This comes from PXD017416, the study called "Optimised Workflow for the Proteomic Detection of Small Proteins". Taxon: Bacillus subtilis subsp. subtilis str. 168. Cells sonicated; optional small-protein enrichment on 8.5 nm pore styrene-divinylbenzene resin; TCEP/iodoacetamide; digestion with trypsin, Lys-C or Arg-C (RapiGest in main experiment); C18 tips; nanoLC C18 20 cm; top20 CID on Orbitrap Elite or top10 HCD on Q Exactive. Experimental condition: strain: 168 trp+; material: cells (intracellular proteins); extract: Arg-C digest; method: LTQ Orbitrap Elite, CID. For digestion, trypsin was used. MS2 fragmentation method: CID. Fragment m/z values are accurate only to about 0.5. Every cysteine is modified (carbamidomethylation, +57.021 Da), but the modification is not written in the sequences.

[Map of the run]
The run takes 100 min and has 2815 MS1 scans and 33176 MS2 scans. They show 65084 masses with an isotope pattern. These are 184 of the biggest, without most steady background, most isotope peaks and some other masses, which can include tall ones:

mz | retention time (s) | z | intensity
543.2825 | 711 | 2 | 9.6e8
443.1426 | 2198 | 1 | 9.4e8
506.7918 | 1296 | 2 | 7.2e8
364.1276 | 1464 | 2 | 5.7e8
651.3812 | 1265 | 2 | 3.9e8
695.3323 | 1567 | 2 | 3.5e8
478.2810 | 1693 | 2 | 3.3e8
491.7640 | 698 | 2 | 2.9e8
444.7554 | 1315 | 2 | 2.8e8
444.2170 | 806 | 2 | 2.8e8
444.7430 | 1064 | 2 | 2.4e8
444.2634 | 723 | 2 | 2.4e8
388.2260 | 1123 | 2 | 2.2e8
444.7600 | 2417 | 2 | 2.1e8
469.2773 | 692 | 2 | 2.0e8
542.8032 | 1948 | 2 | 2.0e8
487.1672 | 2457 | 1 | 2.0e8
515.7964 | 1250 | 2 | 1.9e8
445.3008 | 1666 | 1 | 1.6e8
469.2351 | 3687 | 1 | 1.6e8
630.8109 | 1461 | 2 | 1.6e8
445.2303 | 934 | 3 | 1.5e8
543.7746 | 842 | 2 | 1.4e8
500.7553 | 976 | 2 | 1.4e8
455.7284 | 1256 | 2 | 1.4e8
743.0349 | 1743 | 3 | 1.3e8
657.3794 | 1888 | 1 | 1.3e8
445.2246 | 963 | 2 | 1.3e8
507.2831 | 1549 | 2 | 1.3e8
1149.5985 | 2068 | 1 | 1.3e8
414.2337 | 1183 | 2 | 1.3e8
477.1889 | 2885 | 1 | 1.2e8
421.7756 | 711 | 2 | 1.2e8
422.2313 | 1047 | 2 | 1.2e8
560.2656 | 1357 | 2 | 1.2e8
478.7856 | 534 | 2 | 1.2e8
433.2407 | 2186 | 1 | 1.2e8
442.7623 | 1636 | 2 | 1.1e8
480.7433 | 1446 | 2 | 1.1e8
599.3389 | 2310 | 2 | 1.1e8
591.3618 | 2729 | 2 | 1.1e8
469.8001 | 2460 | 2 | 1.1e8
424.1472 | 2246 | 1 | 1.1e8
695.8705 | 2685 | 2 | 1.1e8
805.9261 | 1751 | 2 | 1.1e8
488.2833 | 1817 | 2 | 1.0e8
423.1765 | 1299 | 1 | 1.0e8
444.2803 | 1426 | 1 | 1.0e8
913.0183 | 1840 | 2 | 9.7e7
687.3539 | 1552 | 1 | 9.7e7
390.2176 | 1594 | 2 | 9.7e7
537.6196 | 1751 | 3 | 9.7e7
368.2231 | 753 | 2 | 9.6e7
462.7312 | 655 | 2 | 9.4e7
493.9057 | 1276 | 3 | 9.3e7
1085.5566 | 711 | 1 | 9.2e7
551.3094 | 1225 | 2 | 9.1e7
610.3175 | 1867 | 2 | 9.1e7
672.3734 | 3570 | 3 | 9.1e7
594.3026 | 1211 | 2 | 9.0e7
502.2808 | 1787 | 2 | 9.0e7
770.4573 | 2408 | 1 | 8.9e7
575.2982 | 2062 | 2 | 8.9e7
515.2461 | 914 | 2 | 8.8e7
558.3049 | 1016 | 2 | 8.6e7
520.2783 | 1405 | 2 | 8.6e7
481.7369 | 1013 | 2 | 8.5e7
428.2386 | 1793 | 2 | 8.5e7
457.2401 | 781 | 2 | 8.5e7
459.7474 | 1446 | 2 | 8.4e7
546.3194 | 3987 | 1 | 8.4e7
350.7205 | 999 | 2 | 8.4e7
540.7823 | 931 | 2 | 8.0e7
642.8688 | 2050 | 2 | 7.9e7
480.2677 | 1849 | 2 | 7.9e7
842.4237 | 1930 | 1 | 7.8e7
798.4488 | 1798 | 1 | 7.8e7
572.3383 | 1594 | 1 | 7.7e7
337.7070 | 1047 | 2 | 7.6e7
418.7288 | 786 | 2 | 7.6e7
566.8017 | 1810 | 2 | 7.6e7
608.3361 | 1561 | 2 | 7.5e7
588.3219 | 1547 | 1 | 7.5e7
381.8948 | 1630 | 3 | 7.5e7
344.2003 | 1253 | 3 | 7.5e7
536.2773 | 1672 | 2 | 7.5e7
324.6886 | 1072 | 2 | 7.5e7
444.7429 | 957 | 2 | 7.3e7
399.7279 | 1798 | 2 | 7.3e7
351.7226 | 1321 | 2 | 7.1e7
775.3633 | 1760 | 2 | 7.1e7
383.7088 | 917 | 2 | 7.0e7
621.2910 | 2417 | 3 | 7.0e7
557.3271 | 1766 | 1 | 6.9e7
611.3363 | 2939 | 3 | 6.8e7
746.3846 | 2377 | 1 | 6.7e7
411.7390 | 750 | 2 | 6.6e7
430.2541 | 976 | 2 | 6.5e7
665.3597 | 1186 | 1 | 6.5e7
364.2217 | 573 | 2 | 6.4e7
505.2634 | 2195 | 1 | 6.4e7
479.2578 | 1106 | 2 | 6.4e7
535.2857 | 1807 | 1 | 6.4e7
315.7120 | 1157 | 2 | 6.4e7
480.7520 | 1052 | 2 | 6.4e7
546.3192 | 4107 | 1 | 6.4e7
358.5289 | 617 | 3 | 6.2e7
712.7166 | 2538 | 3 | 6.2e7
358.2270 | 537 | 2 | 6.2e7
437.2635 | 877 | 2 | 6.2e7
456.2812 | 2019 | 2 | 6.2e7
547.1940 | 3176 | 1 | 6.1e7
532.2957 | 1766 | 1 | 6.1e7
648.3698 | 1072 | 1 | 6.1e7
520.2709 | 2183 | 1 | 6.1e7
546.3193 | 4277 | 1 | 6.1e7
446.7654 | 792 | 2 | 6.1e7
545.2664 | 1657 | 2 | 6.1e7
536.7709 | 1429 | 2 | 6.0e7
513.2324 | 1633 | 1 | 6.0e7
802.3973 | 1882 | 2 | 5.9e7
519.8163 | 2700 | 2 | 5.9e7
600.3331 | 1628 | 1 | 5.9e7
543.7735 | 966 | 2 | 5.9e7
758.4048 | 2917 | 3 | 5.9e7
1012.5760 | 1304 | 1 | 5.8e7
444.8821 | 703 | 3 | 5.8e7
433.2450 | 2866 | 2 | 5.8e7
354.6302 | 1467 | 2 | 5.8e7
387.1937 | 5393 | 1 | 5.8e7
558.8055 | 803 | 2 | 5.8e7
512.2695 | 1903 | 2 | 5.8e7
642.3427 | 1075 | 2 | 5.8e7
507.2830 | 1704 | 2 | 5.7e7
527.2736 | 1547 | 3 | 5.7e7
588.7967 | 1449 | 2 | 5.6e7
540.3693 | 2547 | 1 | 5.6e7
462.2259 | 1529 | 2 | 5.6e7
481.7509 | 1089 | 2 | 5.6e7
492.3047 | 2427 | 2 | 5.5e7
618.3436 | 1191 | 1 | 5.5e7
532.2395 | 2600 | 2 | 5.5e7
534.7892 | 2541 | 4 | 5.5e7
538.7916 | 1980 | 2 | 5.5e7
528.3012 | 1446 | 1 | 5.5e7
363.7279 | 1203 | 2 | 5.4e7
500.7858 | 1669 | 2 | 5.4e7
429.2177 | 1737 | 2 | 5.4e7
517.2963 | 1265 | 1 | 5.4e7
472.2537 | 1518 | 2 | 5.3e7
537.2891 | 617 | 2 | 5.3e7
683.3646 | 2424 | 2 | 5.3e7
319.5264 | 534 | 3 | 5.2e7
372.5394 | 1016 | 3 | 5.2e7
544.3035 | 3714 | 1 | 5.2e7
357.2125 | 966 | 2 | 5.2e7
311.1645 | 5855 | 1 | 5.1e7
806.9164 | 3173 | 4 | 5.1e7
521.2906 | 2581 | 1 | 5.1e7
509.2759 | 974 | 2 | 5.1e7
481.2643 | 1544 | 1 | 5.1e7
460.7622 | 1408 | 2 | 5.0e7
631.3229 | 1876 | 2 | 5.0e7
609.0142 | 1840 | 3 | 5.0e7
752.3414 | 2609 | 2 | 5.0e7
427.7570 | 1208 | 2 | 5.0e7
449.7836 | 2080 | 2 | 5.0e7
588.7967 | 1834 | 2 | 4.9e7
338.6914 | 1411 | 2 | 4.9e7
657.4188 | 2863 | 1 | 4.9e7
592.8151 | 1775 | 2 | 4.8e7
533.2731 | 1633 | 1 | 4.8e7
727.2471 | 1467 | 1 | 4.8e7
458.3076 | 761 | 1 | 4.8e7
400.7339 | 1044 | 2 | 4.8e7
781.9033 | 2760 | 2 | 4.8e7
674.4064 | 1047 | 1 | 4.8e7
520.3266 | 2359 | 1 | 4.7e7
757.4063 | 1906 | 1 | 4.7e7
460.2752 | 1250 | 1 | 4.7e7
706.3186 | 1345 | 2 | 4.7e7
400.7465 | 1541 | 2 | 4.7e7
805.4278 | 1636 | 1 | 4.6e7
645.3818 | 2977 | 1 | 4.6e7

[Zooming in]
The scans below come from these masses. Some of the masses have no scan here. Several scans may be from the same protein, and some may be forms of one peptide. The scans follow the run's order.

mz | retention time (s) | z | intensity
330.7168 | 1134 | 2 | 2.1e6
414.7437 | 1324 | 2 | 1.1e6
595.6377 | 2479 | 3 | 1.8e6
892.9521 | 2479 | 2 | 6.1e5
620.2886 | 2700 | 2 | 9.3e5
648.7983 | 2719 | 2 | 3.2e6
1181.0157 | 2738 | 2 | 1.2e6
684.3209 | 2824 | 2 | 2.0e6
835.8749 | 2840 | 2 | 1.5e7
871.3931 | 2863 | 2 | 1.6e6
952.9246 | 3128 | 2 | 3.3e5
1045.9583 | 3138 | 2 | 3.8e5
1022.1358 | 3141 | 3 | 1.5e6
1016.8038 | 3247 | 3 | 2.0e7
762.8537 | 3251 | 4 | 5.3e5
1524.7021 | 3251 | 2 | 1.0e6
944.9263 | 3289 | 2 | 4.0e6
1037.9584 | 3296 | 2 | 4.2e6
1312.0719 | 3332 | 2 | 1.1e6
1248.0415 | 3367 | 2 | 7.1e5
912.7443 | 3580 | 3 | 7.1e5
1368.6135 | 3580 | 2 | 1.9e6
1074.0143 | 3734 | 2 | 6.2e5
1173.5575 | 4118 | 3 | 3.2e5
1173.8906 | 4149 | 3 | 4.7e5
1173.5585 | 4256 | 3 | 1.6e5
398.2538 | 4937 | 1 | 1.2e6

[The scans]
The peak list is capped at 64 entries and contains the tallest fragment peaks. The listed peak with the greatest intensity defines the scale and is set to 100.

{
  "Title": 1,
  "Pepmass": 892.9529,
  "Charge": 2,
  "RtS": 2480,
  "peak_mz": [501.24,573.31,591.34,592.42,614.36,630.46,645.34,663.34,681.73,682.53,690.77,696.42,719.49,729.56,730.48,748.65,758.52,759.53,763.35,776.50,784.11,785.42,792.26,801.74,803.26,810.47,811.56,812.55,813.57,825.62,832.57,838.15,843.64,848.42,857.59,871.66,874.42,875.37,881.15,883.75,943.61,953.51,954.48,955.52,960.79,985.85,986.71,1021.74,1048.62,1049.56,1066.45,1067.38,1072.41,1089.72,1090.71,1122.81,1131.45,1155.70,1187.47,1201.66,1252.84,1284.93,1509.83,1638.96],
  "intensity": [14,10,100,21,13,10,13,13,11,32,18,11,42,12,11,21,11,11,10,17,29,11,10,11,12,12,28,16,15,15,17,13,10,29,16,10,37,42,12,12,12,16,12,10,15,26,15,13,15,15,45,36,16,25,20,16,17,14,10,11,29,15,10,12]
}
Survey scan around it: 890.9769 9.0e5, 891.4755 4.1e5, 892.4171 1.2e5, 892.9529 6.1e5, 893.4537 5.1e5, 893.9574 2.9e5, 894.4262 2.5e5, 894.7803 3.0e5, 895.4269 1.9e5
Sequence: AFADQYEQLKPSFIK
Match confidence: fairly high
Protein: Protein YukE (yukE, C0SP85)
Ion assignments:
y5-H2O: 573.31
y5: 591.34
y5 13C: 592.42
b6: 696.42
y6: 719.49
y12++: 748.65
y13++: 784.11
y7: 832.57
y14++: 857.59
y8-NH3: 943.61
b8: 953.51
b8 13C: 954.48
y8: 960.79
b9-H2O: 1048.62
b9: 1066.45
b9 13C: 1067.38
y9: 1089.72
y9 13C: 1090.71
y10: 1252.84
b14: 1638.96

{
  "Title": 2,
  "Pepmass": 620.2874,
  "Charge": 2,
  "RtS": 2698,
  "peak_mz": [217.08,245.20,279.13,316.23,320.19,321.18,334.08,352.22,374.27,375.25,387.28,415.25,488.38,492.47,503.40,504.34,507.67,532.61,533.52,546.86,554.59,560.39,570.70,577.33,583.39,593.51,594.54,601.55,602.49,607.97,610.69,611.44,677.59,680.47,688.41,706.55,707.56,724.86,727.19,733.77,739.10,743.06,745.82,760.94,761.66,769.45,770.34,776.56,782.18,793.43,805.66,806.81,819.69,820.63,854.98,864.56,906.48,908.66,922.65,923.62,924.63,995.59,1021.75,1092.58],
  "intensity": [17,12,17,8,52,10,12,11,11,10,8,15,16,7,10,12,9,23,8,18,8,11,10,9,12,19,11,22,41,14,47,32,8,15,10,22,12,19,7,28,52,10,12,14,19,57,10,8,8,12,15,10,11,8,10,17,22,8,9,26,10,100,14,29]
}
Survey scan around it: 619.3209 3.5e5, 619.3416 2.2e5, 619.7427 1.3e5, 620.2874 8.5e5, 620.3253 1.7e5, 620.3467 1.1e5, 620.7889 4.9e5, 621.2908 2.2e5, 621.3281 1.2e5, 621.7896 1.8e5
Sequence: MISDLKSMWE
Match confidence: high
Protein: Protein YukE (yukE, C0SP85)
Ion assignments:
a2: 217.08
b2: 245.20
y2-H2O: 316.23
y2: 334.08
b5: 560.39
precursor-H2O++: 611.44
y5: 680.47
b6: 688.41
y6-NH3: 776.56
y6: 793.43
b8: 906.48
y7: 908.66
y8: 995.59
b9: 1092.58

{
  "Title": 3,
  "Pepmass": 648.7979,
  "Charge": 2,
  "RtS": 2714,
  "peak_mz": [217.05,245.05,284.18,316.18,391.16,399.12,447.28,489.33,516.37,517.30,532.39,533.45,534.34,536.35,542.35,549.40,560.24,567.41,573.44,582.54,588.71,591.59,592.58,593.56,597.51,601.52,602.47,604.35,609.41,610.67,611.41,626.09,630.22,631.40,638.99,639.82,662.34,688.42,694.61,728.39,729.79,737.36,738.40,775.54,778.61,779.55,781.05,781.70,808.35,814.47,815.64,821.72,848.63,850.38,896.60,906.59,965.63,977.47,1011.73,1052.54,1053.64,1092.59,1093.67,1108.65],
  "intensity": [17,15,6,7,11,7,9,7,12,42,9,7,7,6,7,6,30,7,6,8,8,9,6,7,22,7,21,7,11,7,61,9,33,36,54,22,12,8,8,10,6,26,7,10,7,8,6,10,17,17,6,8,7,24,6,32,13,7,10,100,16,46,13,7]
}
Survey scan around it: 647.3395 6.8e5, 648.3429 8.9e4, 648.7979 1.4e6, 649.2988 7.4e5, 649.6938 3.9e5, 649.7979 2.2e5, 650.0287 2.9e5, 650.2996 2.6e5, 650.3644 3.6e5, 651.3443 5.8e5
Relative to scan 2, this peptide measures about 57.02 Da heavier. The peaks in common include that scan's b2, b5, b6, b8 and b9. Shifted by that mass: that scan's y2 to 391.16 (y3 here), y5 to 737.36 (y6 here), y6 to 850.38 (y7 here), y7 to 965.63 (y8 here), y8 to 1052.54 (y9 here).
Sequence: MISDLKSMWEG
Match confidence: high
Protein: Protein YukE (yukE, C0SP85)
Ion assignments:
a2: 217.05
b2: 245.05
y3: 391.16
b4: 447.28
b5-H2O: 542.35
b5: 560.24
y5: 609.41
b10++: 611.41
b6: 688.42
y6: 737.36
y6 13C: 738.40
b7: 775.54
y7: 850.38
b8: 906.59
y8: 965.63
y9: 1052.54
y9 13C: 1053.64
b9: 1092.59
b9 13C: 1093.67

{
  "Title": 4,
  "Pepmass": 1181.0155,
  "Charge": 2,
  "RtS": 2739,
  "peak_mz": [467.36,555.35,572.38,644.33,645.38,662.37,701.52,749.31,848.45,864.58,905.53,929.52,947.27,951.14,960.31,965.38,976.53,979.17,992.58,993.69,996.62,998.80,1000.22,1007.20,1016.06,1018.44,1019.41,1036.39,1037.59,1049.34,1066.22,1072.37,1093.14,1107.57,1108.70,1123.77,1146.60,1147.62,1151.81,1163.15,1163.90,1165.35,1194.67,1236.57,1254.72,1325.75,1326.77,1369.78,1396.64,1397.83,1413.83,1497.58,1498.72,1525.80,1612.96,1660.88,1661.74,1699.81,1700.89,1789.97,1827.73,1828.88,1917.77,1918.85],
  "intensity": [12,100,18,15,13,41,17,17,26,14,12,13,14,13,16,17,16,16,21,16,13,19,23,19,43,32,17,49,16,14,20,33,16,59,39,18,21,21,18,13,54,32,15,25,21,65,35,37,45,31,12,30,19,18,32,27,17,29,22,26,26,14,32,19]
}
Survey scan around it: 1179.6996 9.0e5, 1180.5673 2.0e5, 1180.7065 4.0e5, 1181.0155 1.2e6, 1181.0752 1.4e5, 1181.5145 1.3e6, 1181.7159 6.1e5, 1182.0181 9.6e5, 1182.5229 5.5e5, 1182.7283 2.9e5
Sequence: SMWEGASSEAFADQYEQLKPS
Match confidence: high
Protein: Protein YukE (yukE, C0SP85)
Ion assignments:
y5-NH3: 555.35
y5: 572.38
b6-H2O: 644.33
b6: 662.37
y6: 701.52
b7: 749.31
y7: 864.58
b9-H2O: 947.27
b9: 965.38
y18++: 979.17
y8: 992.58
y8 13C: 993.69
b10-H2O: 1018.44
b10-H2O 13C: 1019.41
b10: 1036.39
b10 13C: 1037.59
y19++: 1072.37
y9: 1107.57
y9 13C: 1108.70
b12-H2O: 1236.57
b12: 1254.72
y11: 1325.75
y11 13C: 1326.77
b13: 1369.78
y12: 1396.64
y12 13C: 1397.83
b14: 1497.58
b14 13C: 1498.72
y13: 1525.80
y14: 1612.96
b15: 1660.88
b15 13C: 1661.74
y15: 1699.81
y15 13C: 1700.89
b16: 1789.97
y17: 1827.73
y17 13C: 1828.88
b17: 1917.77
b17 13C: 1918.85

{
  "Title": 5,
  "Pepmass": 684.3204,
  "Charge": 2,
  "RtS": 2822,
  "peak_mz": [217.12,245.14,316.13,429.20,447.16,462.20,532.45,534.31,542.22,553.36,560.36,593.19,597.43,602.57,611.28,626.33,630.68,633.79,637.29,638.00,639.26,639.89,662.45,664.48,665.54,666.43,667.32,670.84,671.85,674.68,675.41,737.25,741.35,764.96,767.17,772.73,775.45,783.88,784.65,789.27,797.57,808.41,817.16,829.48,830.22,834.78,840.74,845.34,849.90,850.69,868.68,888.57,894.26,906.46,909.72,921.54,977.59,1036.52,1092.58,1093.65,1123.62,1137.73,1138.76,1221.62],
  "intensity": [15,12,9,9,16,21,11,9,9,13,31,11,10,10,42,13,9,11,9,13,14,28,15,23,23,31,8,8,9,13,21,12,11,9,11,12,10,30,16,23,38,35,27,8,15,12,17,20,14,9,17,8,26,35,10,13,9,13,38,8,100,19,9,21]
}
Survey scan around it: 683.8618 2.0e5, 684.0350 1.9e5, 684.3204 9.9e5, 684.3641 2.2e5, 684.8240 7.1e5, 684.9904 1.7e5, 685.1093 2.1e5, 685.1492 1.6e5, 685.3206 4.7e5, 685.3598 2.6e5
Relative to scan 3, the neutral mass is about 71.04 Da heavier. Shared peaks include that scan's b2, b4, b5, b7, b8, b9 and b10++. Shifted by that mass: that scan's y3 to 462.20 (y4 here), y6 to 808.41 (y7 here), y7 to 921.54 (y8 here), y8 to 1036.52 (y9 here), y9 to 1123.62 (y10 here).
Sequence: MISDLKSMWEGA
Match confidence: high
Protein: Protein YukE (yukE, C0SP85)
Ion assignments:
a2: 217.12
b2: 245.14
b4-H2O: 429.20
b4: 447.16
y4: 462.20
b5-H2O: 542.22
b5: 560.36
y5: 593.19
b10++: 611.28
precursor-H2O++: 675.41
b7: 775.45
y7: 808.41
b8-H2O: 888.57
b8: 906.46
y8: 921.54
y9: 1036.52
b9: 1092.58
b9 13C: 1093.65
y10: 1123.62
b10: 1221.62

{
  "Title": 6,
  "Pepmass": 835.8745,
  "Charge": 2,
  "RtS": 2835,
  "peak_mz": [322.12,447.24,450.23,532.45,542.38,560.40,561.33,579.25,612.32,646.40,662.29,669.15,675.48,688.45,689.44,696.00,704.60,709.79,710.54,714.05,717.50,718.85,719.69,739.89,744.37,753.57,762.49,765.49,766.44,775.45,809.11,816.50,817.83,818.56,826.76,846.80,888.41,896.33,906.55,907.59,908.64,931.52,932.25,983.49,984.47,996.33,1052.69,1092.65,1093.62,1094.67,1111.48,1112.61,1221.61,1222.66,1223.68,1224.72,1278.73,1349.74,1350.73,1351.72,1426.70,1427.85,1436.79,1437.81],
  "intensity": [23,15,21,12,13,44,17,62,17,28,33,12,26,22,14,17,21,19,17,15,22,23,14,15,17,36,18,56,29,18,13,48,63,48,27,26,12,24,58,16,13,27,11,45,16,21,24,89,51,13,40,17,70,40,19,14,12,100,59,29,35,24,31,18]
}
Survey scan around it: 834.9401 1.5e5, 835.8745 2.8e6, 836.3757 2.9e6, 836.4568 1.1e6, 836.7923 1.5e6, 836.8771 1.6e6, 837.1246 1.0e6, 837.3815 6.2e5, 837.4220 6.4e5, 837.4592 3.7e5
Against scan 5, this peptide measures about 303.11 Da heavier. Shared peaks include that scan's b4, b5, b7, b8, b9 and b10. Shifted by that mass, divided by the ion's charge: scan 5's b10++ to 762.49 (b14++ here), y4 to 765.49 (y7 here), y5 to 896.33 (y8 here), y7 to 1111.48 (y10 here), y10 to 1426.70 (y13 here).
Sequence: MISDLKSMWEGASSE
Match confidence: high
Protein: Protein YukE (yukE, C0SP85)
Ion assignments:
y3: 322.12
b4: 447.24
y5: 450.23
a5: 532.45
b5-H2O: 542.38
b5: 560.40
y6: 579.25
b12++: 675.48
b6: 688.45
y13++: 714.05
b14++: 762.49
y7: 765.49
y7 13C: 766.44
b7: 775.45
y8: 896.33
b8: 906.55
b8 13C: 907.59
y9: 983.49
y9 13C: 984.47
b9: 1092.65
b9 13C: 1093.62
y10: 1111.48
y10 13C: 1112.61
b10: 1221.61
b10 13C: 1222.66
b11: 1278.73
b12: 1349.74
b12 13C: 1350.73
y13: 1426.70
y13 13C: 1427.85
b13: 1436.79
b13 13C: 1437.81

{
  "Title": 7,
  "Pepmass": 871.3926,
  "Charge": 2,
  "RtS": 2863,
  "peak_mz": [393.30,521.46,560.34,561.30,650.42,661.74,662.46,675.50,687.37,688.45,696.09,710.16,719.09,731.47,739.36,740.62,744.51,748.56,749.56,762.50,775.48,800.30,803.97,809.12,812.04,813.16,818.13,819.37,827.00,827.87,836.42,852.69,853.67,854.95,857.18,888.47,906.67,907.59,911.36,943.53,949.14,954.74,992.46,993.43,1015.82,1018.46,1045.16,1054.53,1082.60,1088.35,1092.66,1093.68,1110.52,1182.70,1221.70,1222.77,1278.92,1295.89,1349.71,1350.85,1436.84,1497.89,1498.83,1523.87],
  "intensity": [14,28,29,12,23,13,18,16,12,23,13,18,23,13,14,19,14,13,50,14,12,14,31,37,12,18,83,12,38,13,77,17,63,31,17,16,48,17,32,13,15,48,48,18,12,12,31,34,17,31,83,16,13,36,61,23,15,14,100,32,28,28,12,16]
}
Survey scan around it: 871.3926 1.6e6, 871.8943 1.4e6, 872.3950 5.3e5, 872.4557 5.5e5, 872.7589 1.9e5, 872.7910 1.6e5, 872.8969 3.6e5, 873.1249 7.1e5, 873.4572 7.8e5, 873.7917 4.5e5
Against scan 6, this peptide measures about 71.04 Da heavier. Recurring here: scan 6's b8, b9, b10, b11, b12, b12++, b13 and b14++. Moved by the same mass: scan 6's y3 to 393.30 (y4 here), y5 to 521.46 (y6 here), y6 to 650.42 (y7 here), y7 to 836.42 (y8 here), y9 to 1054.53 (y10 here).
Sequence: MISDLKSMWEGASSEA
Match confidence: high
Protein: Protein YukE (yukE, C0SP85)
Ion assignments:
y4: 393.30
y6: 521.46
b5: 560.34
b5 13C: 561.30
y7: 650.42
b12++: 675.50
b6: 688.45
b13++: 719.09
y14++: 749.56
b14++: 762.50
b7: 775.48
b15++: 827.00
y8: 836.42
b8-H2O: 888.47
b8: 906.67
b8 13C: 907.59
y10: 1054.53
b9: 1092.66
b9 13C: 1093.68
y11: 1182.70
b10: 1221.70
b10 13C: 1222.77
b11: 1278.92
y12: 1295.89
b12: 1349.71
b12 13C: 1350.85
b13: 1436.84
y14: 1497.89
y14 13C: 1498.83
b14: 1523.87

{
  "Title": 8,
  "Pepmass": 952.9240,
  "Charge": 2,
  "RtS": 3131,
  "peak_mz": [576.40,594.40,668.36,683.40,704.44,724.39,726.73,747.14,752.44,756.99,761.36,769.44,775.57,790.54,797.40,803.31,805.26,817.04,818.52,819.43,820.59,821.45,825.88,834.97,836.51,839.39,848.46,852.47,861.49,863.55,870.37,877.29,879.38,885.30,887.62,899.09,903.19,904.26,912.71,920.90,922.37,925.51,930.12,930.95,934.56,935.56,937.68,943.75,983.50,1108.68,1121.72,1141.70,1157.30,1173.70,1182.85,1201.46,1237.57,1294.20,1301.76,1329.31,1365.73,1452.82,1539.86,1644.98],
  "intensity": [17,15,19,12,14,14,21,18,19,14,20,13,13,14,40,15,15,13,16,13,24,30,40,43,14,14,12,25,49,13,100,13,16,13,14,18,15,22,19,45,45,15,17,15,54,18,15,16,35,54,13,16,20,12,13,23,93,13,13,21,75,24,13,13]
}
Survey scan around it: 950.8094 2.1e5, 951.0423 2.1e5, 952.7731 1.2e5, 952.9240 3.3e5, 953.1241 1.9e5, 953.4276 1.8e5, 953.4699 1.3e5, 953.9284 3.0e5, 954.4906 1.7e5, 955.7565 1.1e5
Sequence: M(ox)ISDLKSMWEGASSEAF
Match confidence: high
Protein: Protein YukE (yukE, C0SP85)
Ion assignments:
b5: 576.40
y7: 668.36
b6: 704.44
y8: 797.40
b15++: 834.97
b16++ or y16-H2O++: 870.37
b8: 922.37
y9: 983.50
b9: 1108.68
y11: 1201.46
b10: 1237.57
b12: 1365.73
b13: 1452.82
b14: 1539.86
y15: 1644.98

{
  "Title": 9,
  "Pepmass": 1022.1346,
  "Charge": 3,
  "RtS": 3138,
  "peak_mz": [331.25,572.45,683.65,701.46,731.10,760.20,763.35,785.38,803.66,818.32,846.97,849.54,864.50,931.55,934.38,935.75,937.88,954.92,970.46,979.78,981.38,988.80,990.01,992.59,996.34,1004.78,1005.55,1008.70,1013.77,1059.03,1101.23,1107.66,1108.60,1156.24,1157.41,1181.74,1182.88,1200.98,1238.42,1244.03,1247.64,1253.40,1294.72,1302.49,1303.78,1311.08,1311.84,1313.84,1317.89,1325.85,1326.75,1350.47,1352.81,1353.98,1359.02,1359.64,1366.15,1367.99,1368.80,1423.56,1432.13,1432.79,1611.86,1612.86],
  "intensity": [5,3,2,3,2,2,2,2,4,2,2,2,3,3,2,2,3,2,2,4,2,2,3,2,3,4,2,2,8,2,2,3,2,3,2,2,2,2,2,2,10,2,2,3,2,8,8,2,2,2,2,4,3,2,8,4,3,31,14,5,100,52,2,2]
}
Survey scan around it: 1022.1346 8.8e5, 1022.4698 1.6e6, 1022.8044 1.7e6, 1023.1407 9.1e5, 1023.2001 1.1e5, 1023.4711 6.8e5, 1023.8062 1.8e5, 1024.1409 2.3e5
Relative to scan 4, this peptide measures about 703.37 Da heavier. The peaks in common include scan 4's y5, y6, y7, y8 and y9.
Sequence: M(ox)ISDLKSMWEGASSEAFADQYEQLKPS
Match confidence: medium
Competing matches: MISDLKSM(ox)WEGASSEAFADQYEQLKPS - very low
These differ only in where the modification sits.
Protein: Protein YukE (yukE, C0SP85)
Ion assignments under the best match:
y3: 331.25
y5: 572.45
y6: 701.46
y7: 864.50
b18++: 979.78
y8: 992.59
y9: 1107.66
b9: 1108.60
b23++: 1311.08
b24++: 1367.99
b25++: 1432.13

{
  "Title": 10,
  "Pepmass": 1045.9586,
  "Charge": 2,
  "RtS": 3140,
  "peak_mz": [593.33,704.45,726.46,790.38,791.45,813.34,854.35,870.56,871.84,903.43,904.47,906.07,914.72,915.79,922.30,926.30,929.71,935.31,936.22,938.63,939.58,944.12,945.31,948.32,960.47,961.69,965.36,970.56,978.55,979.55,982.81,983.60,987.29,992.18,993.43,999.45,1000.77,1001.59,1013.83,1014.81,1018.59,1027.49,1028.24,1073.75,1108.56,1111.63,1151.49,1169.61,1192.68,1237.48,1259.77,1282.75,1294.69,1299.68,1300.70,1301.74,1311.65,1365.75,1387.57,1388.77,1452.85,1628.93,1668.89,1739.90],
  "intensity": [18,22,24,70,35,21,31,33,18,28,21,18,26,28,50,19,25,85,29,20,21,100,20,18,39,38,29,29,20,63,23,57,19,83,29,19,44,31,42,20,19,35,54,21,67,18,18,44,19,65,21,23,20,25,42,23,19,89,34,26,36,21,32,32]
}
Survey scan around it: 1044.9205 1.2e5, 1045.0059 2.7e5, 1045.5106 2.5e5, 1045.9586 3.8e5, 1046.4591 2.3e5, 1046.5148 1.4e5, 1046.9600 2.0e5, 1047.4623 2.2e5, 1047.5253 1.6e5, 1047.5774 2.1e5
Relative to scan 8, this peptide measures about 186.07 Da heavier. Shared peaks include scan 8's b6, b9, b12 and b13. Moved by the same mass: that scan's y7 to 854.35 (y9 here), y8 to 983.60 (y10 here), y9 to 1169.61 (y11 here), y11 to 1387.57 (y13 here).
Sequence: M(ox)ISDLKSMWEGASSEAFAD
Match confidence: high
Protein: Protein YukE (yukE, C0SP85)
Ion assignments:
b6: 704.45
y7: 726.46
y9: 854.35
b16++: 870.56
b17++: 944.12
b18++: 979.55
y10: 983.60
b9: 1108.56
y11-H2O: 1151.49
y11: 1169.61
b11: 1294.69
y12: 1300.70
y12 13C: 1301.74
b12: 1365.75
y13: 1387.57
b13: 1452.85
y15: 1628.93
b15: 1668.89
b16: 1739.90

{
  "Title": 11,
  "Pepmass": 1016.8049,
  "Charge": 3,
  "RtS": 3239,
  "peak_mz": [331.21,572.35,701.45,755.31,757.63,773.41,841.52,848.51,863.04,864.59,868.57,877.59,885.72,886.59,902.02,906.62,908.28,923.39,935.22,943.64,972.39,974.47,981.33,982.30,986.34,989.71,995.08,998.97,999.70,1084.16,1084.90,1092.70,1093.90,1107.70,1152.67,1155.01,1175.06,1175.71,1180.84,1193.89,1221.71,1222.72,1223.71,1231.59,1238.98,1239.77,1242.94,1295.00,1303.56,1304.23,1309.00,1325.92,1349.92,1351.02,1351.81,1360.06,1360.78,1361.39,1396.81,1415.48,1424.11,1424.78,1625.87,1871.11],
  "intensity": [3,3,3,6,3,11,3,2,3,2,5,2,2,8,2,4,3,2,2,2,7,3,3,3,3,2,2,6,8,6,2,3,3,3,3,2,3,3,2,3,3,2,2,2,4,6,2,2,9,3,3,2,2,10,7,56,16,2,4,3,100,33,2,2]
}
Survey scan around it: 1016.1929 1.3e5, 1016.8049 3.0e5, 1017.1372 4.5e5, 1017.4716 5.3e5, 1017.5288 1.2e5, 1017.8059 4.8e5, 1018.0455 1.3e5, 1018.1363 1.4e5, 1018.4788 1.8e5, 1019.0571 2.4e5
Compared with scan 4, the neutral mass is about 687.38 Da heavier. The peaks in common include scan 4's y5, y6, y7, y9 and y12.
Sequence: MISDLKSMWEGASSEAFADQYEQLKPS
Match confidence: high
Protein: Protein YukE (yukE, C0SP85)
Ion assignments:
y3: 331.21
y5: 572.35
y6: 701.45
y15-H2O++: 841.52
y7: 864.59
y8-H2O: 974.47
b20-H2O++: 1084.16
b9: 1092.70
y9: 1107.70
b10: 1221.71
b10 13C: 1222.72
b23++: 1303.56
b24++: 1360.06
y12: 1396.81
b25++: 1424.11

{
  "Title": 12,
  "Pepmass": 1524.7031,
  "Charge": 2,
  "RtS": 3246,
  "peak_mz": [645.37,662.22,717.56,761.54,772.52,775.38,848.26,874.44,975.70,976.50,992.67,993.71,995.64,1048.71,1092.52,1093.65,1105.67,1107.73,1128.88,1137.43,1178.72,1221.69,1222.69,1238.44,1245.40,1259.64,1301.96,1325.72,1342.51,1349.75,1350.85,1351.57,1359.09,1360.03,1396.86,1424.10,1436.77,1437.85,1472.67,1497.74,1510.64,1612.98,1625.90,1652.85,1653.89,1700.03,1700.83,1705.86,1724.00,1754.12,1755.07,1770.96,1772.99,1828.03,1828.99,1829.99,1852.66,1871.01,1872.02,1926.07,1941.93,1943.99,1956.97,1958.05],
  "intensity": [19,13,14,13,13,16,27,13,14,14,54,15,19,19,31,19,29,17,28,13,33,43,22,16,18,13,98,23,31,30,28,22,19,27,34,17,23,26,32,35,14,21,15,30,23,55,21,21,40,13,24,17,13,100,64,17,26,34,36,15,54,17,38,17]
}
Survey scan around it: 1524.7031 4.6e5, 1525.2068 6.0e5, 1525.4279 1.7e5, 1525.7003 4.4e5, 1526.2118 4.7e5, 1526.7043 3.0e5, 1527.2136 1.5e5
The same neutral mass as scan 11, in a different charge state and at about the same time. Recurring here: that scan's b9, b10, y9 and y12.
Sequence: MISDLKSMWEGASSEAFADQYEQLKPS
Match confidence: high
Protein: Protein YukE (yukE, C0SP85)
Ion assignments:
y8-NH3: 975.70
y8: 992.67
y8 13C: 993.71
b9: 1092.52
b9 13C: 1093.65
y9: 1107.73
y10: 1178.72
b10: 1221.69
b10 13C: 1222.69
y22++: 1245.40
y23++: 1301.96
y11: 1325.72
b12: 1349.75
b12 13C: 1350.85
y12: 1396.86
b13: 1436.77
b13 13C: 1437.85
y14: 1612.98
b15: 1652.85
b15 13C: 1653.89
y15: 1700.03
b16-H2O: 1705.86
b16: 1724.00
y16: 1770.96
y17: 1828.03
y17 13C: 1828.99
b17: 1871.01
b17 13C: 1872.02
b18: 1941.93
y18: 1956.97
y18 13C: 1958.05

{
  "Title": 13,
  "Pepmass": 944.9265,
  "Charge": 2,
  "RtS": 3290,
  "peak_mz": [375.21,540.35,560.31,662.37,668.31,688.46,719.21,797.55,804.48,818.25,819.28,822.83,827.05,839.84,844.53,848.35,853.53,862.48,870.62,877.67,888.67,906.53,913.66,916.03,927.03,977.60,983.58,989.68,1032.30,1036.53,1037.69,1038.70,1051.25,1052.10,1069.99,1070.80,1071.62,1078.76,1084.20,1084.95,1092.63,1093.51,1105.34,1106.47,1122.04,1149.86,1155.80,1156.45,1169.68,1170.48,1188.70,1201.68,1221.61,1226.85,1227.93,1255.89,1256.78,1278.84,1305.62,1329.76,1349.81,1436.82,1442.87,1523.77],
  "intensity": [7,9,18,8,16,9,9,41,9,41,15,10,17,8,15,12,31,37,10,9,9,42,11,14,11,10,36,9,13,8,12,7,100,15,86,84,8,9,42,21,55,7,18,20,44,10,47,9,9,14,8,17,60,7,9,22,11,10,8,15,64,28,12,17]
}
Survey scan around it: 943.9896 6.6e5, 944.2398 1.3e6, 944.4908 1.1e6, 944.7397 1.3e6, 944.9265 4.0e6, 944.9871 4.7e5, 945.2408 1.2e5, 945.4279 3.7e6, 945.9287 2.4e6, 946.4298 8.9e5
Relative to scan 8, this peptide measures about 15.99 Da lighter. The peaks in common include that scan's y7, y8, y9 and y11. Moved by the same mass: scan 8's b5 to 560.31, b6 to 688.46, b8 to 906.53, b9 to 1092.63, b10 to 1221.61.
Sequence: MISDLKSMWEGASSEAF
Match confidence: high
Protein: Protein YukE (yukE, C0SP85)
Ion assignments:
y5: 540.35
b5: 560.31
y7: 668.31
b6: 688.46
y8: 797.55
b15++: 827.05
b16++: 862.48
b8-H2O: 888.67
b8: 906.53
y9: 983.58
b9: 1092.63
b9 13C: 1093.51
y11: 1201.68
b10: 1221.61
b11: 1278.84
y12: 1329.76
b12: 1349.81
b13: 1436.82
y13: 1442.87
b14: 1523.77

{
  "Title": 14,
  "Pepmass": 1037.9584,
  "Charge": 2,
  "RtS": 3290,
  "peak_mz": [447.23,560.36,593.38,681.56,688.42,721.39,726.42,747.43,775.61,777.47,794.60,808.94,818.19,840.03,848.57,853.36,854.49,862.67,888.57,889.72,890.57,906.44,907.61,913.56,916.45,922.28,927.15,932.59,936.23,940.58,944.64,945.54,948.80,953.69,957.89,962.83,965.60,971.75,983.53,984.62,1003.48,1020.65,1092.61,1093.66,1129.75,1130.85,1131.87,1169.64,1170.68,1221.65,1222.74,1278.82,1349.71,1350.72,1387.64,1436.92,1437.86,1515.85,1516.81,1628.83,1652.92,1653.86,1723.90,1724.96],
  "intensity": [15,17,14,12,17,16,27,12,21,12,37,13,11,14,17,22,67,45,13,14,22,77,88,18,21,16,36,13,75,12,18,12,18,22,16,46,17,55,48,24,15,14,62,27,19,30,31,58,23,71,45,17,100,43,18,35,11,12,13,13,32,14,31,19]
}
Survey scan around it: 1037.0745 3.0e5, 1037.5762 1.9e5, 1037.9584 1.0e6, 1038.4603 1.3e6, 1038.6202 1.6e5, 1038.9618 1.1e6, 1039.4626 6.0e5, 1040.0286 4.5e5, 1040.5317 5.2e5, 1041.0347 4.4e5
Against scan 10, this peptide measures about 16.00 Da lighter. Shared peaks include scan 10's y7, y9, y10, y11, y13 and y15. Moved by the same mass: that scan's b6 to 688.42, b9 to 1092.61, b11 to 1278.82, b12 to 1349.71, b13 to 1436.92.
Sequence: MISDLKSMWEGASSEAFAD
Match confidence: high
Protein: Protein YukE (yukE, C0SP85)
Ion assignments:
b4: 447.23
b5: 560.36
b6: 688.42
y7: 726.42
b7: 775.61
y9: 854.49
b16++: 862.67
b8-H2O: 888.57
b8: 906.44
b17++: 936.23
y10-H2O: 965.60
b18++: 971.75
y10: 983.53
y10 13C: 984.62
b9: 1092.61
b9 13C: 1093.66
y11: 1169.64
y11 13C: 1170.68
b10: 1221.65
b10 13C: 1222.74
b11: 1278.82
b12: 1349.71
b12 13C: 1350.72
y13: 1387.64
b13: 1436.92
b13 13C: 1437.86
y14: 1515.85
y14 13C: 1516.81
y15: 1628.83
b15: 1652.92
b15 13C: 1653.86
b16: 1723.90
b16 13C: 1724.96

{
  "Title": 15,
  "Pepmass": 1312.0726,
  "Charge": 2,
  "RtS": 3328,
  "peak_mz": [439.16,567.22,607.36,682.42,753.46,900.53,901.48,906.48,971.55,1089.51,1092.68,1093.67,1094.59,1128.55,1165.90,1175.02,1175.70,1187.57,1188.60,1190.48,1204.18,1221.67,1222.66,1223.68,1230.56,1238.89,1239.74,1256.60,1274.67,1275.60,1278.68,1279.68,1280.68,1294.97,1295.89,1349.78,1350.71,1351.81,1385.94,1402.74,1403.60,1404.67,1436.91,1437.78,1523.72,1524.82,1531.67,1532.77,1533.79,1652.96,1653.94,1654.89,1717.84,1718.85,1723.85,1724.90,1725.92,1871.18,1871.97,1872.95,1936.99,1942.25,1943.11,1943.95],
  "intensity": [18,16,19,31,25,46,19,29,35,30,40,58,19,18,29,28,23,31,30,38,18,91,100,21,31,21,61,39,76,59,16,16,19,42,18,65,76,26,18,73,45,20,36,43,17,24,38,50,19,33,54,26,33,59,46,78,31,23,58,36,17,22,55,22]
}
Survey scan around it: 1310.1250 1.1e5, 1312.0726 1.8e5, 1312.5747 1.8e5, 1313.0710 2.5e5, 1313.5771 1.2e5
Against scan 12, this peptide measures about 425.26 Da lighter. The peaks in common include scan 12's b9, b10, b12, b13, b15 and b16. Moved by the same mass: scan 12's y8 to 567.22 (y4 here), y9 to 682.42 (y5 here), y10 to 753.46 (y6 here), y11 to 900.53 (y7 here), y12 to 971.55 (y8 here).
Sequence: MISDLKSMWEGASSEAFADQYEQ
Match confidence: high
Protein: Protein YukE (yukE, C0SP85)
Ion assignments:
y3: 439.16
y4: 567.22
y5: 682.42
y6: 753.46
y7: 900.53
y7 13C: 901.48
b8: 906.48
y8: 971.55
b9: 1092.68
y10: 1187.57
y21++: 1190.48
b10: 1221.67
y11: 1274.67
y11 13C: 1275.60
b11: 1278.68
b11 13C: 1279.68
b12: 1349.78
y13: 1402.74
y13 13C: 1403.60
b13: 1436.91
b14: 1523.72
y14: 1531.67
b15: 1652.96
y15: 1717.84
b16: 1723.85

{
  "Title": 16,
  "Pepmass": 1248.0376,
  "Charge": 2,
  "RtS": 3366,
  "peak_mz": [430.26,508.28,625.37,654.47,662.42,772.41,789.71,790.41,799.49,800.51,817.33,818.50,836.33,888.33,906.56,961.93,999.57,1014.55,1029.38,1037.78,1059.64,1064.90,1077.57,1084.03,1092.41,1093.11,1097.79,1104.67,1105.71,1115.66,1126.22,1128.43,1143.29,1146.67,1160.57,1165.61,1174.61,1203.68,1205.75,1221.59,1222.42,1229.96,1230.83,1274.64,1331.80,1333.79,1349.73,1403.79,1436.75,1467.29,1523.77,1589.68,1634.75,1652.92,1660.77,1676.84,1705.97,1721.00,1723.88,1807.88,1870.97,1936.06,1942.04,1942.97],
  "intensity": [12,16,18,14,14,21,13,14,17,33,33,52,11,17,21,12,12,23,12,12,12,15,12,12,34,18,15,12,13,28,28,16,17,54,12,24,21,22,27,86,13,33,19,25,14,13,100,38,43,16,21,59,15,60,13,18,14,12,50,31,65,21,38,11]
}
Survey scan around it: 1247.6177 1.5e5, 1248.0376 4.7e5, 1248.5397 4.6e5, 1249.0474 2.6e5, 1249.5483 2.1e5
Compared with scan 15, the neutral mass is about 128.07 Da lighter. Recurring here: scan 15's b8, b9, b10, b12, b13, b14, b15 and b16. Moved by the same mass: scan 15's y6 to 625.37 (y5 here), y7 to 772.41 (y6 here), y10 to 1059.64 (y9 here), y11 to 1146.67 (y10 here), y13 to 1274.64 (y12 here).
Sequence: MISDLKSMWEGASSEAFADQYE
Match confidence: high
Protein: Protein YukE (yukE, C0SP85)
Ion assignments:
y5: 625.37
y6: 772.41
b8: 906.56
y9: 1059.64
b9: 1092.41
b20++: 1093.11
y20++: 1126.22
y10: 1146.67
b10-H2O: 1203.68
b10: 1221.59
b10 13C: 1222.42
y12: 1274.64
b12-H2O: 1331.80
b12: 1349.73
y13: 1403.79
b13: 1436.75
b14: 1523.77
y14: 1589.68
b15-H2O: 1634.75
b15: 1652.92
b16-H2O: 1705.97
y15: 1721.00
b16: 1723.88
y16: 1807.88
b17: 1870.97
y17: 1936.06
b18: 1942.04
b18 13C: 1942.97

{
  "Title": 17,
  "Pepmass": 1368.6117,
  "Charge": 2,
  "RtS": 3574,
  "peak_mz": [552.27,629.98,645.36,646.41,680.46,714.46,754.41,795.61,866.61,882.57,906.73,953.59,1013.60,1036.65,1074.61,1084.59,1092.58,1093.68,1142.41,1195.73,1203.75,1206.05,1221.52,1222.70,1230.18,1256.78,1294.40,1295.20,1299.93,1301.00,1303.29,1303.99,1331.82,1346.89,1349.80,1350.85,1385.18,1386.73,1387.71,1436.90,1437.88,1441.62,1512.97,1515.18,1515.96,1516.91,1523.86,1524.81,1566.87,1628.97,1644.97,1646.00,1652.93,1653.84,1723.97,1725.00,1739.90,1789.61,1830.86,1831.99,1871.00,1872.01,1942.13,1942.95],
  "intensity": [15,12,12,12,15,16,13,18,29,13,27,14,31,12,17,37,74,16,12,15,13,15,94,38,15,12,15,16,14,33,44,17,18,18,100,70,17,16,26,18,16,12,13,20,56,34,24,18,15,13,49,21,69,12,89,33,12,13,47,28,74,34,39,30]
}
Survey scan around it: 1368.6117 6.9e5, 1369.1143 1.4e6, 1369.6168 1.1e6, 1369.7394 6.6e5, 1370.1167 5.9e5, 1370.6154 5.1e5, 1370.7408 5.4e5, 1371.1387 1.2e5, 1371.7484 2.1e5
Compared with scan 15, this peptide measures about 113.08 Da heavier. Shared peaks include scan 15's b8, b9, b10, b12, b13, b14, b15 and b16. Shifted by that mass: that scan's y3 to 552.27 (y4 here), y4 to 680.46 (y5 here), y5 to 795.61 (y6 here), y6 to 866.61 (y7 here), y7 to 1013.60 (y8 here).
Sequence: MISDLKSMWEGASSEAFADQYEQL
Match confidence: high
Protein: Protein YukE (yukE, C0SP85)
Ion assignments:
y4: 552.27
y5: 680.46
y6: 795.61
y7: 866.61
b8: 906.73
y8: 1013.60
b9-H2O: 1074.61
y9: 1084.59
b9: 1092.58
b9 13C: 1093.68
y10-H2O: 1195.73
b10-H2O: 1203.75
b10: 1221.52
b10 13C: 1222.70
y23-H2O++ or b23-H2O++: 1294.40
y11: 1301.00
y23++ or b23++: 1303.29
b12-H2O: 1331.82
b12: 1349.80
b12 13C: 1350.85
y12: 1387.71
b13: 1436.90
b13 13C: 1437.88
y14: 1515.96
y14 13C: 1516.91
b14: 1523.86
b14 13C: 1524.81
y15: 1644.97
y15 13C: 1646.00
b15: 1652.93
b15 13C: 1653.84
b16: 1723.97
b16 13C: 1725.00
y16: 1830.86
y16 13C: 1831.99
b17: 1871.00
b17 13C: 1872.01
b18: 1942.13
b18 13C: 1942.95

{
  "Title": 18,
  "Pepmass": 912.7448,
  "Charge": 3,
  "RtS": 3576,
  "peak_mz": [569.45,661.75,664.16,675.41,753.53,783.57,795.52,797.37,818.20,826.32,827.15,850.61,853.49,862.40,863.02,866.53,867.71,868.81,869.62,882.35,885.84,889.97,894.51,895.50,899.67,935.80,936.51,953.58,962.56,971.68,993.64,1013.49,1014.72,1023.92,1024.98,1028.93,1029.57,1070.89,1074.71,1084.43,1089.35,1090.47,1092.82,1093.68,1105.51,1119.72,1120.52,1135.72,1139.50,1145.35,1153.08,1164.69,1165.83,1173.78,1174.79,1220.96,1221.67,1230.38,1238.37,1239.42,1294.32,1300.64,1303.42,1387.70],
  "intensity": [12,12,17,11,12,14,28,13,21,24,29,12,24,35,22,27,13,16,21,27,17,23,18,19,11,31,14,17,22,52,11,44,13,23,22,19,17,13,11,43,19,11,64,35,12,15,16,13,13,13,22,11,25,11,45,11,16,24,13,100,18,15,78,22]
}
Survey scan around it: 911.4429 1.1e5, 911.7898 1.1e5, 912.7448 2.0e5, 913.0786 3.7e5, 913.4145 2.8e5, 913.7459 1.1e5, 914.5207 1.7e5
Same neutral mass as scan 17, in a different charge state and at about the same time. Recurring here: scan 17's b10, y6, y7, y8, y9, y11 and y12.
Sequence: MISDLKSMWEGASSEAFADQYEQL
Match confidence: high
Protein: Protein YukE (yukE, C0SP85)
Ion assignments:
b12++: 675.41
y6: 795.52
b15++: 827.15
b16++: 862.40
y7: 866.53
y7 13C: 867.71
b17++: 935.80
b18++: 971.68
y8: 1013.49
b9-H2O: 1074.71
y9: 1084.43
y19++: 1089.35
b9 or b20++: 1092.82
b21++: 1174.79
b10: 1221.67
b22++: 1239.42
b23-H2O++ or y23-H2O++: 1294.32
y11: 1300.64
y23++ or b23++: 1303.42
y12: 1387.70

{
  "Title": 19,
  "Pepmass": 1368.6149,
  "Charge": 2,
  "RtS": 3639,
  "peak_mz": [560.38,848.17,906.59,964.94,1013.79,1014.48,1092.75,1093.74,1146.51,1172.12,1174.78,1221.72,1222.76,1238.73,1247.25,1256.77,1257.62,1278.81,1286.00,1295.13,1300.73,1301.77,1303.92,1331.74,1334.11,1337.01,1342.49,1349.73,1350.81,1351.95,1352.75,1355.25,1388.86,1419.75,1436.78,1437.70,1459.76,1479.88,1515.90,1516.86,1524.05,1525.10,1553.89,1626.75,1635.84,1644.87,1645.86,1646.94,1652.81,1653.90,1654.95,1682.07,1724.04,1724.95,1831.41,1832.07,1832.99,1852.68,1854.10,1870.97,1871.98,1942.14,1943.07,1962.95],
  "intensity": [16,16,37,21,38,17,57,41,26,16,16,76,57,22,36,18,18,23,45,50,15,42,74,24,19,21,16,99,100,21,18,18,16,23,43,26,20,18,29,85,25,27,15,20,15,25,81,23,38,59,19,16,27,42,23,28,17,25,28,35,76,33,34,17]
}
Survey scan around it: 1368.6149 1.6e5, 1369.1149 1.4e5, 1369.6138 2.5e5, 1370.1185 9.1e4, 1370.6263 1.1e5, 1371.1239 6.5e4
Same neutral mass as scan 18, at another charge. Recurring here: that scan's b10, b21++, y8 and y11.
Sequence: MISDLKSMWEGASSEAFADQYEQL
Match confidence: high
Protein: Protein YukE (yukE, C0SP85)
Ion assignments:
b5: 560.38
b8: 906.59
y8: 1013.79
b9: 1092.75
b9 13C: 1093.74
b21++: 1174.78
b10: 1221.72
b10 13C: 1222.76
b11: 1278.81
y11: 1300.73
b12-H2O: 1331.74
b12: 1349.73
b12 13C: 1350.81
b13-NH3: 1419.75
b13: 1436.78
b13 13C: 1437.70
y14: 1515.90
y15-H2O: 1626.75
b15-NH3: 1635.84
y15: 1644.87
b15: 1652.81
b16: 1724.04
b17: 1870.97
b18: 1942.14
b18 13C: 1943.07

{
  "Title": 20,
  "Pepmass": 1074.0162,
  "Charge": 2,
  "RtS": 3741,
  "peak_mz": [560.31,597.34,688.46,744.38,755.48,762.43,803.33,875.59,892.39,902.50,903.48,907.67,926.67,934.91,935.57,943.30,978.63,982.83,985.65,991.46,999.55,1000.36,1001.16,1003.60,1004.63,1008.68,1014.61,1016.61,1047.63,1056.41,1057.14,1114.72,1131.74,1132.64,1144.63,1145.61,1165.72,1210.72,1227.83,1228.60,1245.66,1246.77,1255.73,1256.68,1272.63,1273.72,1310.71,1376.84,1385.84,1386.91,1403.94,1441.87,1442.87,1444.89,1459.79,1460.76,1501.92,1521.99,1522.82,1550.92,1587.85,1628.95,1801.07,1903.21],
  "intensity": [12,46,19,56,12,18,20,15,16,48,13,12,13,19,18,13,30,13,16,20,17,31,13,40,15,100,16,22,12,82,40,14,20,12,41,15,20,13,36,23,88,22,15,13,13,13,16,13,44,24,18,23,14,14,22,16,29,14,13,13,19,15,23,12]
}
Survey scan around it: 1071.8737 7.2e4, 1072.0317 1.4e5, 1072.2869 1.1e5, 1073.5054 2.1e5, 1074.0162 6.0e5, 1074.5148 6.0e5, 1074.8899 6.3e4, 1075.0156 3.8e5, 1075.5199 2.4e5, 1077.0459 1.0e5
Sequence: MSDLLQDVNQQLDQTANTL
Match confidence: high
Protein: Protein YukE (yukE, C0SP85)
Ion assignments:
b5: 560.31
b6: 688.46
y7: 762.43
b7: 803.33
y8: 875.59
b8: 902.50
b8 13C: 903.48
b9-NH3: 999.55
y9: 1003.60
y9 13C: 1004.63
b9: 1016.61
y10: 1131.74
y10 13C: 1132.64
b10: 1144.63
b10 13C: 1145.61
y11: 1245.66
y11 13C: 1246.77
b11-NH3: 1255.73
b11-NH3 13C: 1256.68
b11: 1272.63
b11 13C: 1273.72
b12: 1385.84
b12 13C: 1386.91
y13: 1459.79
y13 13C: 1460.76
y14: 1587.85
b14: 1628.95
b16: 1801.07

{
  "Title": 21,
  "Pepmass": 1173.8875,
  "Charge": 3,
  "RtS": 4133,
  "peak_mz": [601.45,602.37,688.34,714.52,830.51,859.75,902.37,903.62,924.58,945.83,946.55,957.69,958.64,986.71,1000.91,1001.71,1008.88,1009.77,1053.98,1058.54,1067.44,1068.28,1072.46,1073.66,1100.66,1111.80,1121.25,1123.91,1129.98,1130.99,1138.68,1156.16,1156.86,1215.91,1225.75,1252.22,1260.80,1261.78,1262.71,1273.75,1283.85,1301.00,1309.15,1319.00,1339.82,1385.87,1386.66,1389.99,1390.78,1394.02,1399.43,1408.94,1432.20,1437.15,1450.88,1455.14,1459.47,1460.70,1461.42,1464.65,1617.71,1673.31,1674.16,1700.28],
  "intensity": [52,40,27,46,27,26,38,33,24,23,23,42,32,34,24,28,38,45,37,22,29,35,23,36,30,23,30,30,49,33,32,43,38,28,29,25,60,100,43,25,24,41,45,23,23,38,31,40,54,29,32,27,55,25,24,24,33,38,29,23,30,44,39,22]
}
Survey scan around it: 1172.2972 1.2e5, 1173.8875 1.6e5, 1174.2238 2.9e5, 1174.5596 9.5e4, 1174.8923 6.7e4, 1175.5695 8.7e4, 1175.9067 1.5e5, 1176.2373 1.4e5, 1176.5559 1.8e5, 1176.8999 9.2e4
Sequence: MSDLLQ(deam)DVNQQLDQTANTLESTDQDIAN(deam)QIR
Match confidence: very low
Competing matches: MSDLLQDVN(deam)QQLDQTANTLESTDQDIAN(deam)QIR - very low; MSDLLQ(deam)DVNQQLDQTANTLESTDQDIANQ(deam)IR - very low; MSDLLQDVN(deam)QQLDQTANTLESTDQDIANQ(deam)IR - very low
These differ only in where the modification sits.
Protein: Protein YukE (yukE, C0SP85), if the peptide is right
Ion assignments under the best match:
y7: 830.51
b8: 903.62
y17++: 945.83
b18++: 1008.88
y19++: 1067.44
y9: 1073.66
b20-H2O++: 1121.25
y20++: 1123.91
b20++: 1129.98
y22++: 1252.22
y11: 1261.78
y11 13C: 1262.71
b11: 1273.75
y23++: 1309.15
y12: 1390.78
b26-H2O++: 1450.88
b30++: 1673.31

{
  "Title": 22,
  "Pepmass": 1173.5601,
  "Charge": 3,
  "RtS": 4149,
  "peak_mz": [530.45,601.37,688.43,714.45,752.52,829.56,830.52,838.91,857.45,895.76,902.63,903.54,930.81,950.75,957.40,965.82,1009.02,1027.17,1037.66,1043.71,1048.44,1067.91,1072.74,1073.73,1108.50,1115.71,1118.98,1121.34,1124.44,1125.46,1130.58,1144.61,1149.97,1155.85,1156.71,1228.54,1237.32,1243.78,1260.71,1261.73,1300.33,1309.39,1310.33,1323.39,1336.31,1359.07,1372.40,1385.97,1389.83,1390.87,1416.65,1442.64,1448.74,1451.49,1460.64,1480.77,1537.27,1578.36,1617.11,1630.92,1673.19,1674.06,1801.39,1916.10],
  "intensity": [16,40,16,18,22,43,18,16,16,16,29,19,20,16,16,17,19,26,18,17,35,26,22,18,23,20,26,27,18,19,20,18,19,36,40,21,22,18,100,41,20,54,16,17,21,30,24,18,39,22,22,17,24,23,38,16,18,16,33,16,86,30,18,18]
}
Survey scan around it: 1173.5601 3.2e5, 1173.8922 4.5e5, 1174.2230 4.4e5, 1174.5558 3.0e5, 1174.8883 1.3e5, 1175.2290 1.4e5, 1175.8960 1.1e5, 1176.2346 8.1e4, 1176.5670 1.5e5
Sequence: MSDLLQDVNQQLDQ(deam)TANTLESTDQDIANQIR
Match confidence: low
Competing matches: MSDLLQDVNQQLDQTAN(deam)TLESTDQDIANQIR - very low; MSDLLQDVNQQLDQTANTLESTDQDIANQIR selected as M+1 - very low
Protein: Protein YukE (yukE, C0SP85)
Ion assignments under the best match:
y4: 530.45
y5: 601.37
b6: 688.43
y6: 714.45
y7: 829.56
y7 13C: 830.52
b8: 902.63
b8 13C: 903.54
y8: 957.40
b18++: 1009.02
y19++: 1067.91
y9: 1072.74
y9 13C: 1073.73
b20-H2O++: 1121.34
y20++: 1124.44
b10: 1144.61
y10-NH3: 1156.71
y11: 1260.71
y11 13C: 1261.73
y23-H2O++: 1300.33
y23++: 1309.39
y24++: 1359.07
y12: 1389.83
y12 13C: 1390.87
y25++: 1416.65
b30++: 1673.19
b17: 1916.10

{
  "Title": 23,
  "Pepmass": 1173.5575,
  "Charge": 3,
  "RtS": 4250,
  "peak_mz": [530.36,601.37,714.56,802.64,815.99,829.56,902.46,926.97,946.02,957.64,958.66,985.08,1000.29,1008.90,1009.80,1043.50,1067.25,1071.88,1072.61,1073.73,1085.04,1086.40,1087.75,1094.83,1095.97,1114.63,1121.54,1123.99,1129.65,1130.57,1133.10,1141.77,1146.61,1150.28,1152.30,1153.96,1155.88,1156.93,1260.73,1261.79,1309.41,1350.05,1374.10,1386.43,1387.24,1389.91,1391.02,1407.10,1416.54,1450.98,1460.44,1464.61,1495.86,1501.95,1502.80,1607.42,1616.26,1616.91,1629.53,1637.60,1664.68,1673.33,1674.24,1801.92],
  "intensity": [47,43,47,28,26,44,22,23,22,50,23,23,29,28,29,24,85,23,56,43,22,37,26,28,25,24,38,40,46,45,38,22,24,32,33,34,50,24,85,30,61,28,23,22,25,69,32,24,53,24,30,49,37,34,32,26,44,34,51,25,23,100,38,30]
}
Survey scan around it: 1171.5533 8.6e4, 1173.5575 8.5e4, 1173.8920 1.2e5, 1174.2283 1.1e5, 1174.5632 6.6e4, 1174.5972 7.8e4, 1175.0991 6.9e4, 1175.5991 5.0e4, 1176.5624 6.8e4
Sequence: MSDLLQDVNQQ(deam)LDQTANTLESTDQDIANQIR
Match confidence: very low
Competing matches: MSDLLQDVN(deam)QQLDQTANTLESTDQDIANQIR - very low; MSDLLQDVNQQLDQTAN(deam)TLESTDQDIANQIR - very low; MSDLLQDVNQQLDQ(deam)TANTLESTDQDIANQIR - very low
These differ only in where the modification sits.
Protein: Protein YukE (yukE, C0SP85), if the peptide is right
Ion assignments under the best match:
y4: 530.36
y5: 601.37
y6: 714.56
y14++: 802.64
y7: 829.56
b8: 902.46
y8: 957.64
b18-H2O++: 1000.29
y18++: 1009.80
y19++: 1067.25
y9: 1072.61
y9 13C: 1073.73
y20-H2O++: 1114.63
y20++: 1123.99
y11: 1260.73
y11 13C: 1261.79
y23++: 1309.41
y12: 1389.91
y12 13C: 1391.02
y25++: 1416.54
b26-H2O++: 1450.98
y13: 1502.80
b29-H2O++: 1607.42
b29++: 1616.26
b16: 1801.92

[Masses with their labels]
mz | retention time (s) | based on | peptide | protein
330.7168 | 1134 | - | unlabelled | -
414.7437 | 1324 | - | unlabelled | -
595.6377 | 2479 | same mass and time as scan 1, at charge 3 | AFADQYEQLKPSFIK | yukE
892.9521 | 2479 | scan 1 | AFADQYEQLKPSFIK | yukE
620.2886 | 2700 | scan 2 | MISDLKSMWE | yukE
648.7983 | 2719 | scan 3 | MISDLKSMWEG | yukE
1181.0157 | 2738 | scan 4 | SMWEGASSEAFADQYEQLKPS | yukE
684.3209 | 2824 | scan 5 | MISDLKSMWEGA | yukE
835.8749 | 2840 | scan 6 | MISDLKSMWEGASSE | yukE
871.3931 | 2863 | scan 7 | MISDLKSMWEGASSEA | yukE
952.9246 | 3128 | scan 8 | M(ox)ISDLKSMWEGASSEAF | yukE
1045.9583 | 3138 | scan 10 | M(ox)ISDLKSMWEGASSEAFAD | yukE
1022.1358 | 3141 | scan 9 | M(ox)ISDLKSMWEGASSEAFADQYEQLKPS (site uncertain) | yukE
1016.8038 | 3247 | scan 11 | MISDLKSMWEGASSEAFADQYEQLKPS | yukE
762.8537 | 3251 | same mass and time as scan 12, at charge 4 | MISDLKSMWEGASSEAFADQYEQLKPS | yukE
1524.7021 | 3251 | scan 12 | MISDLKSMWEGASSEAFADQYEQLKPS | yukE
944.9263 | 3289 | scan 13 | MISDLKSMWEGASSEAF | yukE
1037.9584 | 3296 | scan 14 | MISDLKSMWEGASSEAFAD | yukE
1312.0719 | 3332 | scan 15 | MISDLKSMWEGASSEAFADQYEQ | yukE
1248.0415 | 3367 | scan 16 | MISDLKSMWEGASSEAFADQYE | yukE
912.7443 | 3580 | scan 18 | MISDLKSMWEGASSEAFADQYEQL | yukE
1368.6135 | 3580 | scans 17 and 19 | MISDLKSMWEGASSEAFADQYEQL | yukE
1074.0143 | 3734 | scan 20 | MSDLLQDVNQQLDQTANTL | yukE
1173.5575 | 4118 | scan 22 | MSDLLQDVNQQLDQ(deam)TANTLESTDQDIANQIR (modification uncertain) | yukE
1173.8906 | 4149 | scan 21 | MSDLLQ(deam)DVNQQLDQTANTLESTDQDIAN(deam)QIR (only a guess) | yukE, if the peptide is right
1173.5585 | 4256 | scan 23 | MSDLLQDVNQQ(deam)LDQTANTLESTDQDIANQIR (only a guess) | yukE, if the peptide is right
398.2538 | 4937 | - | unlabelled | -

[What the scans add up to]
- Scans 1, 2, 3, 4, 5, 6, 7, 8, 9, 10, 11, 12, 13, 14, 15, 16, 17, 18, 19, 20 and 22: 15 peptides of Protein YukE (yukE, C0SP85). These scans cover residues 36-96 of its 97 residues. Scans 21 and 23 may belong here too.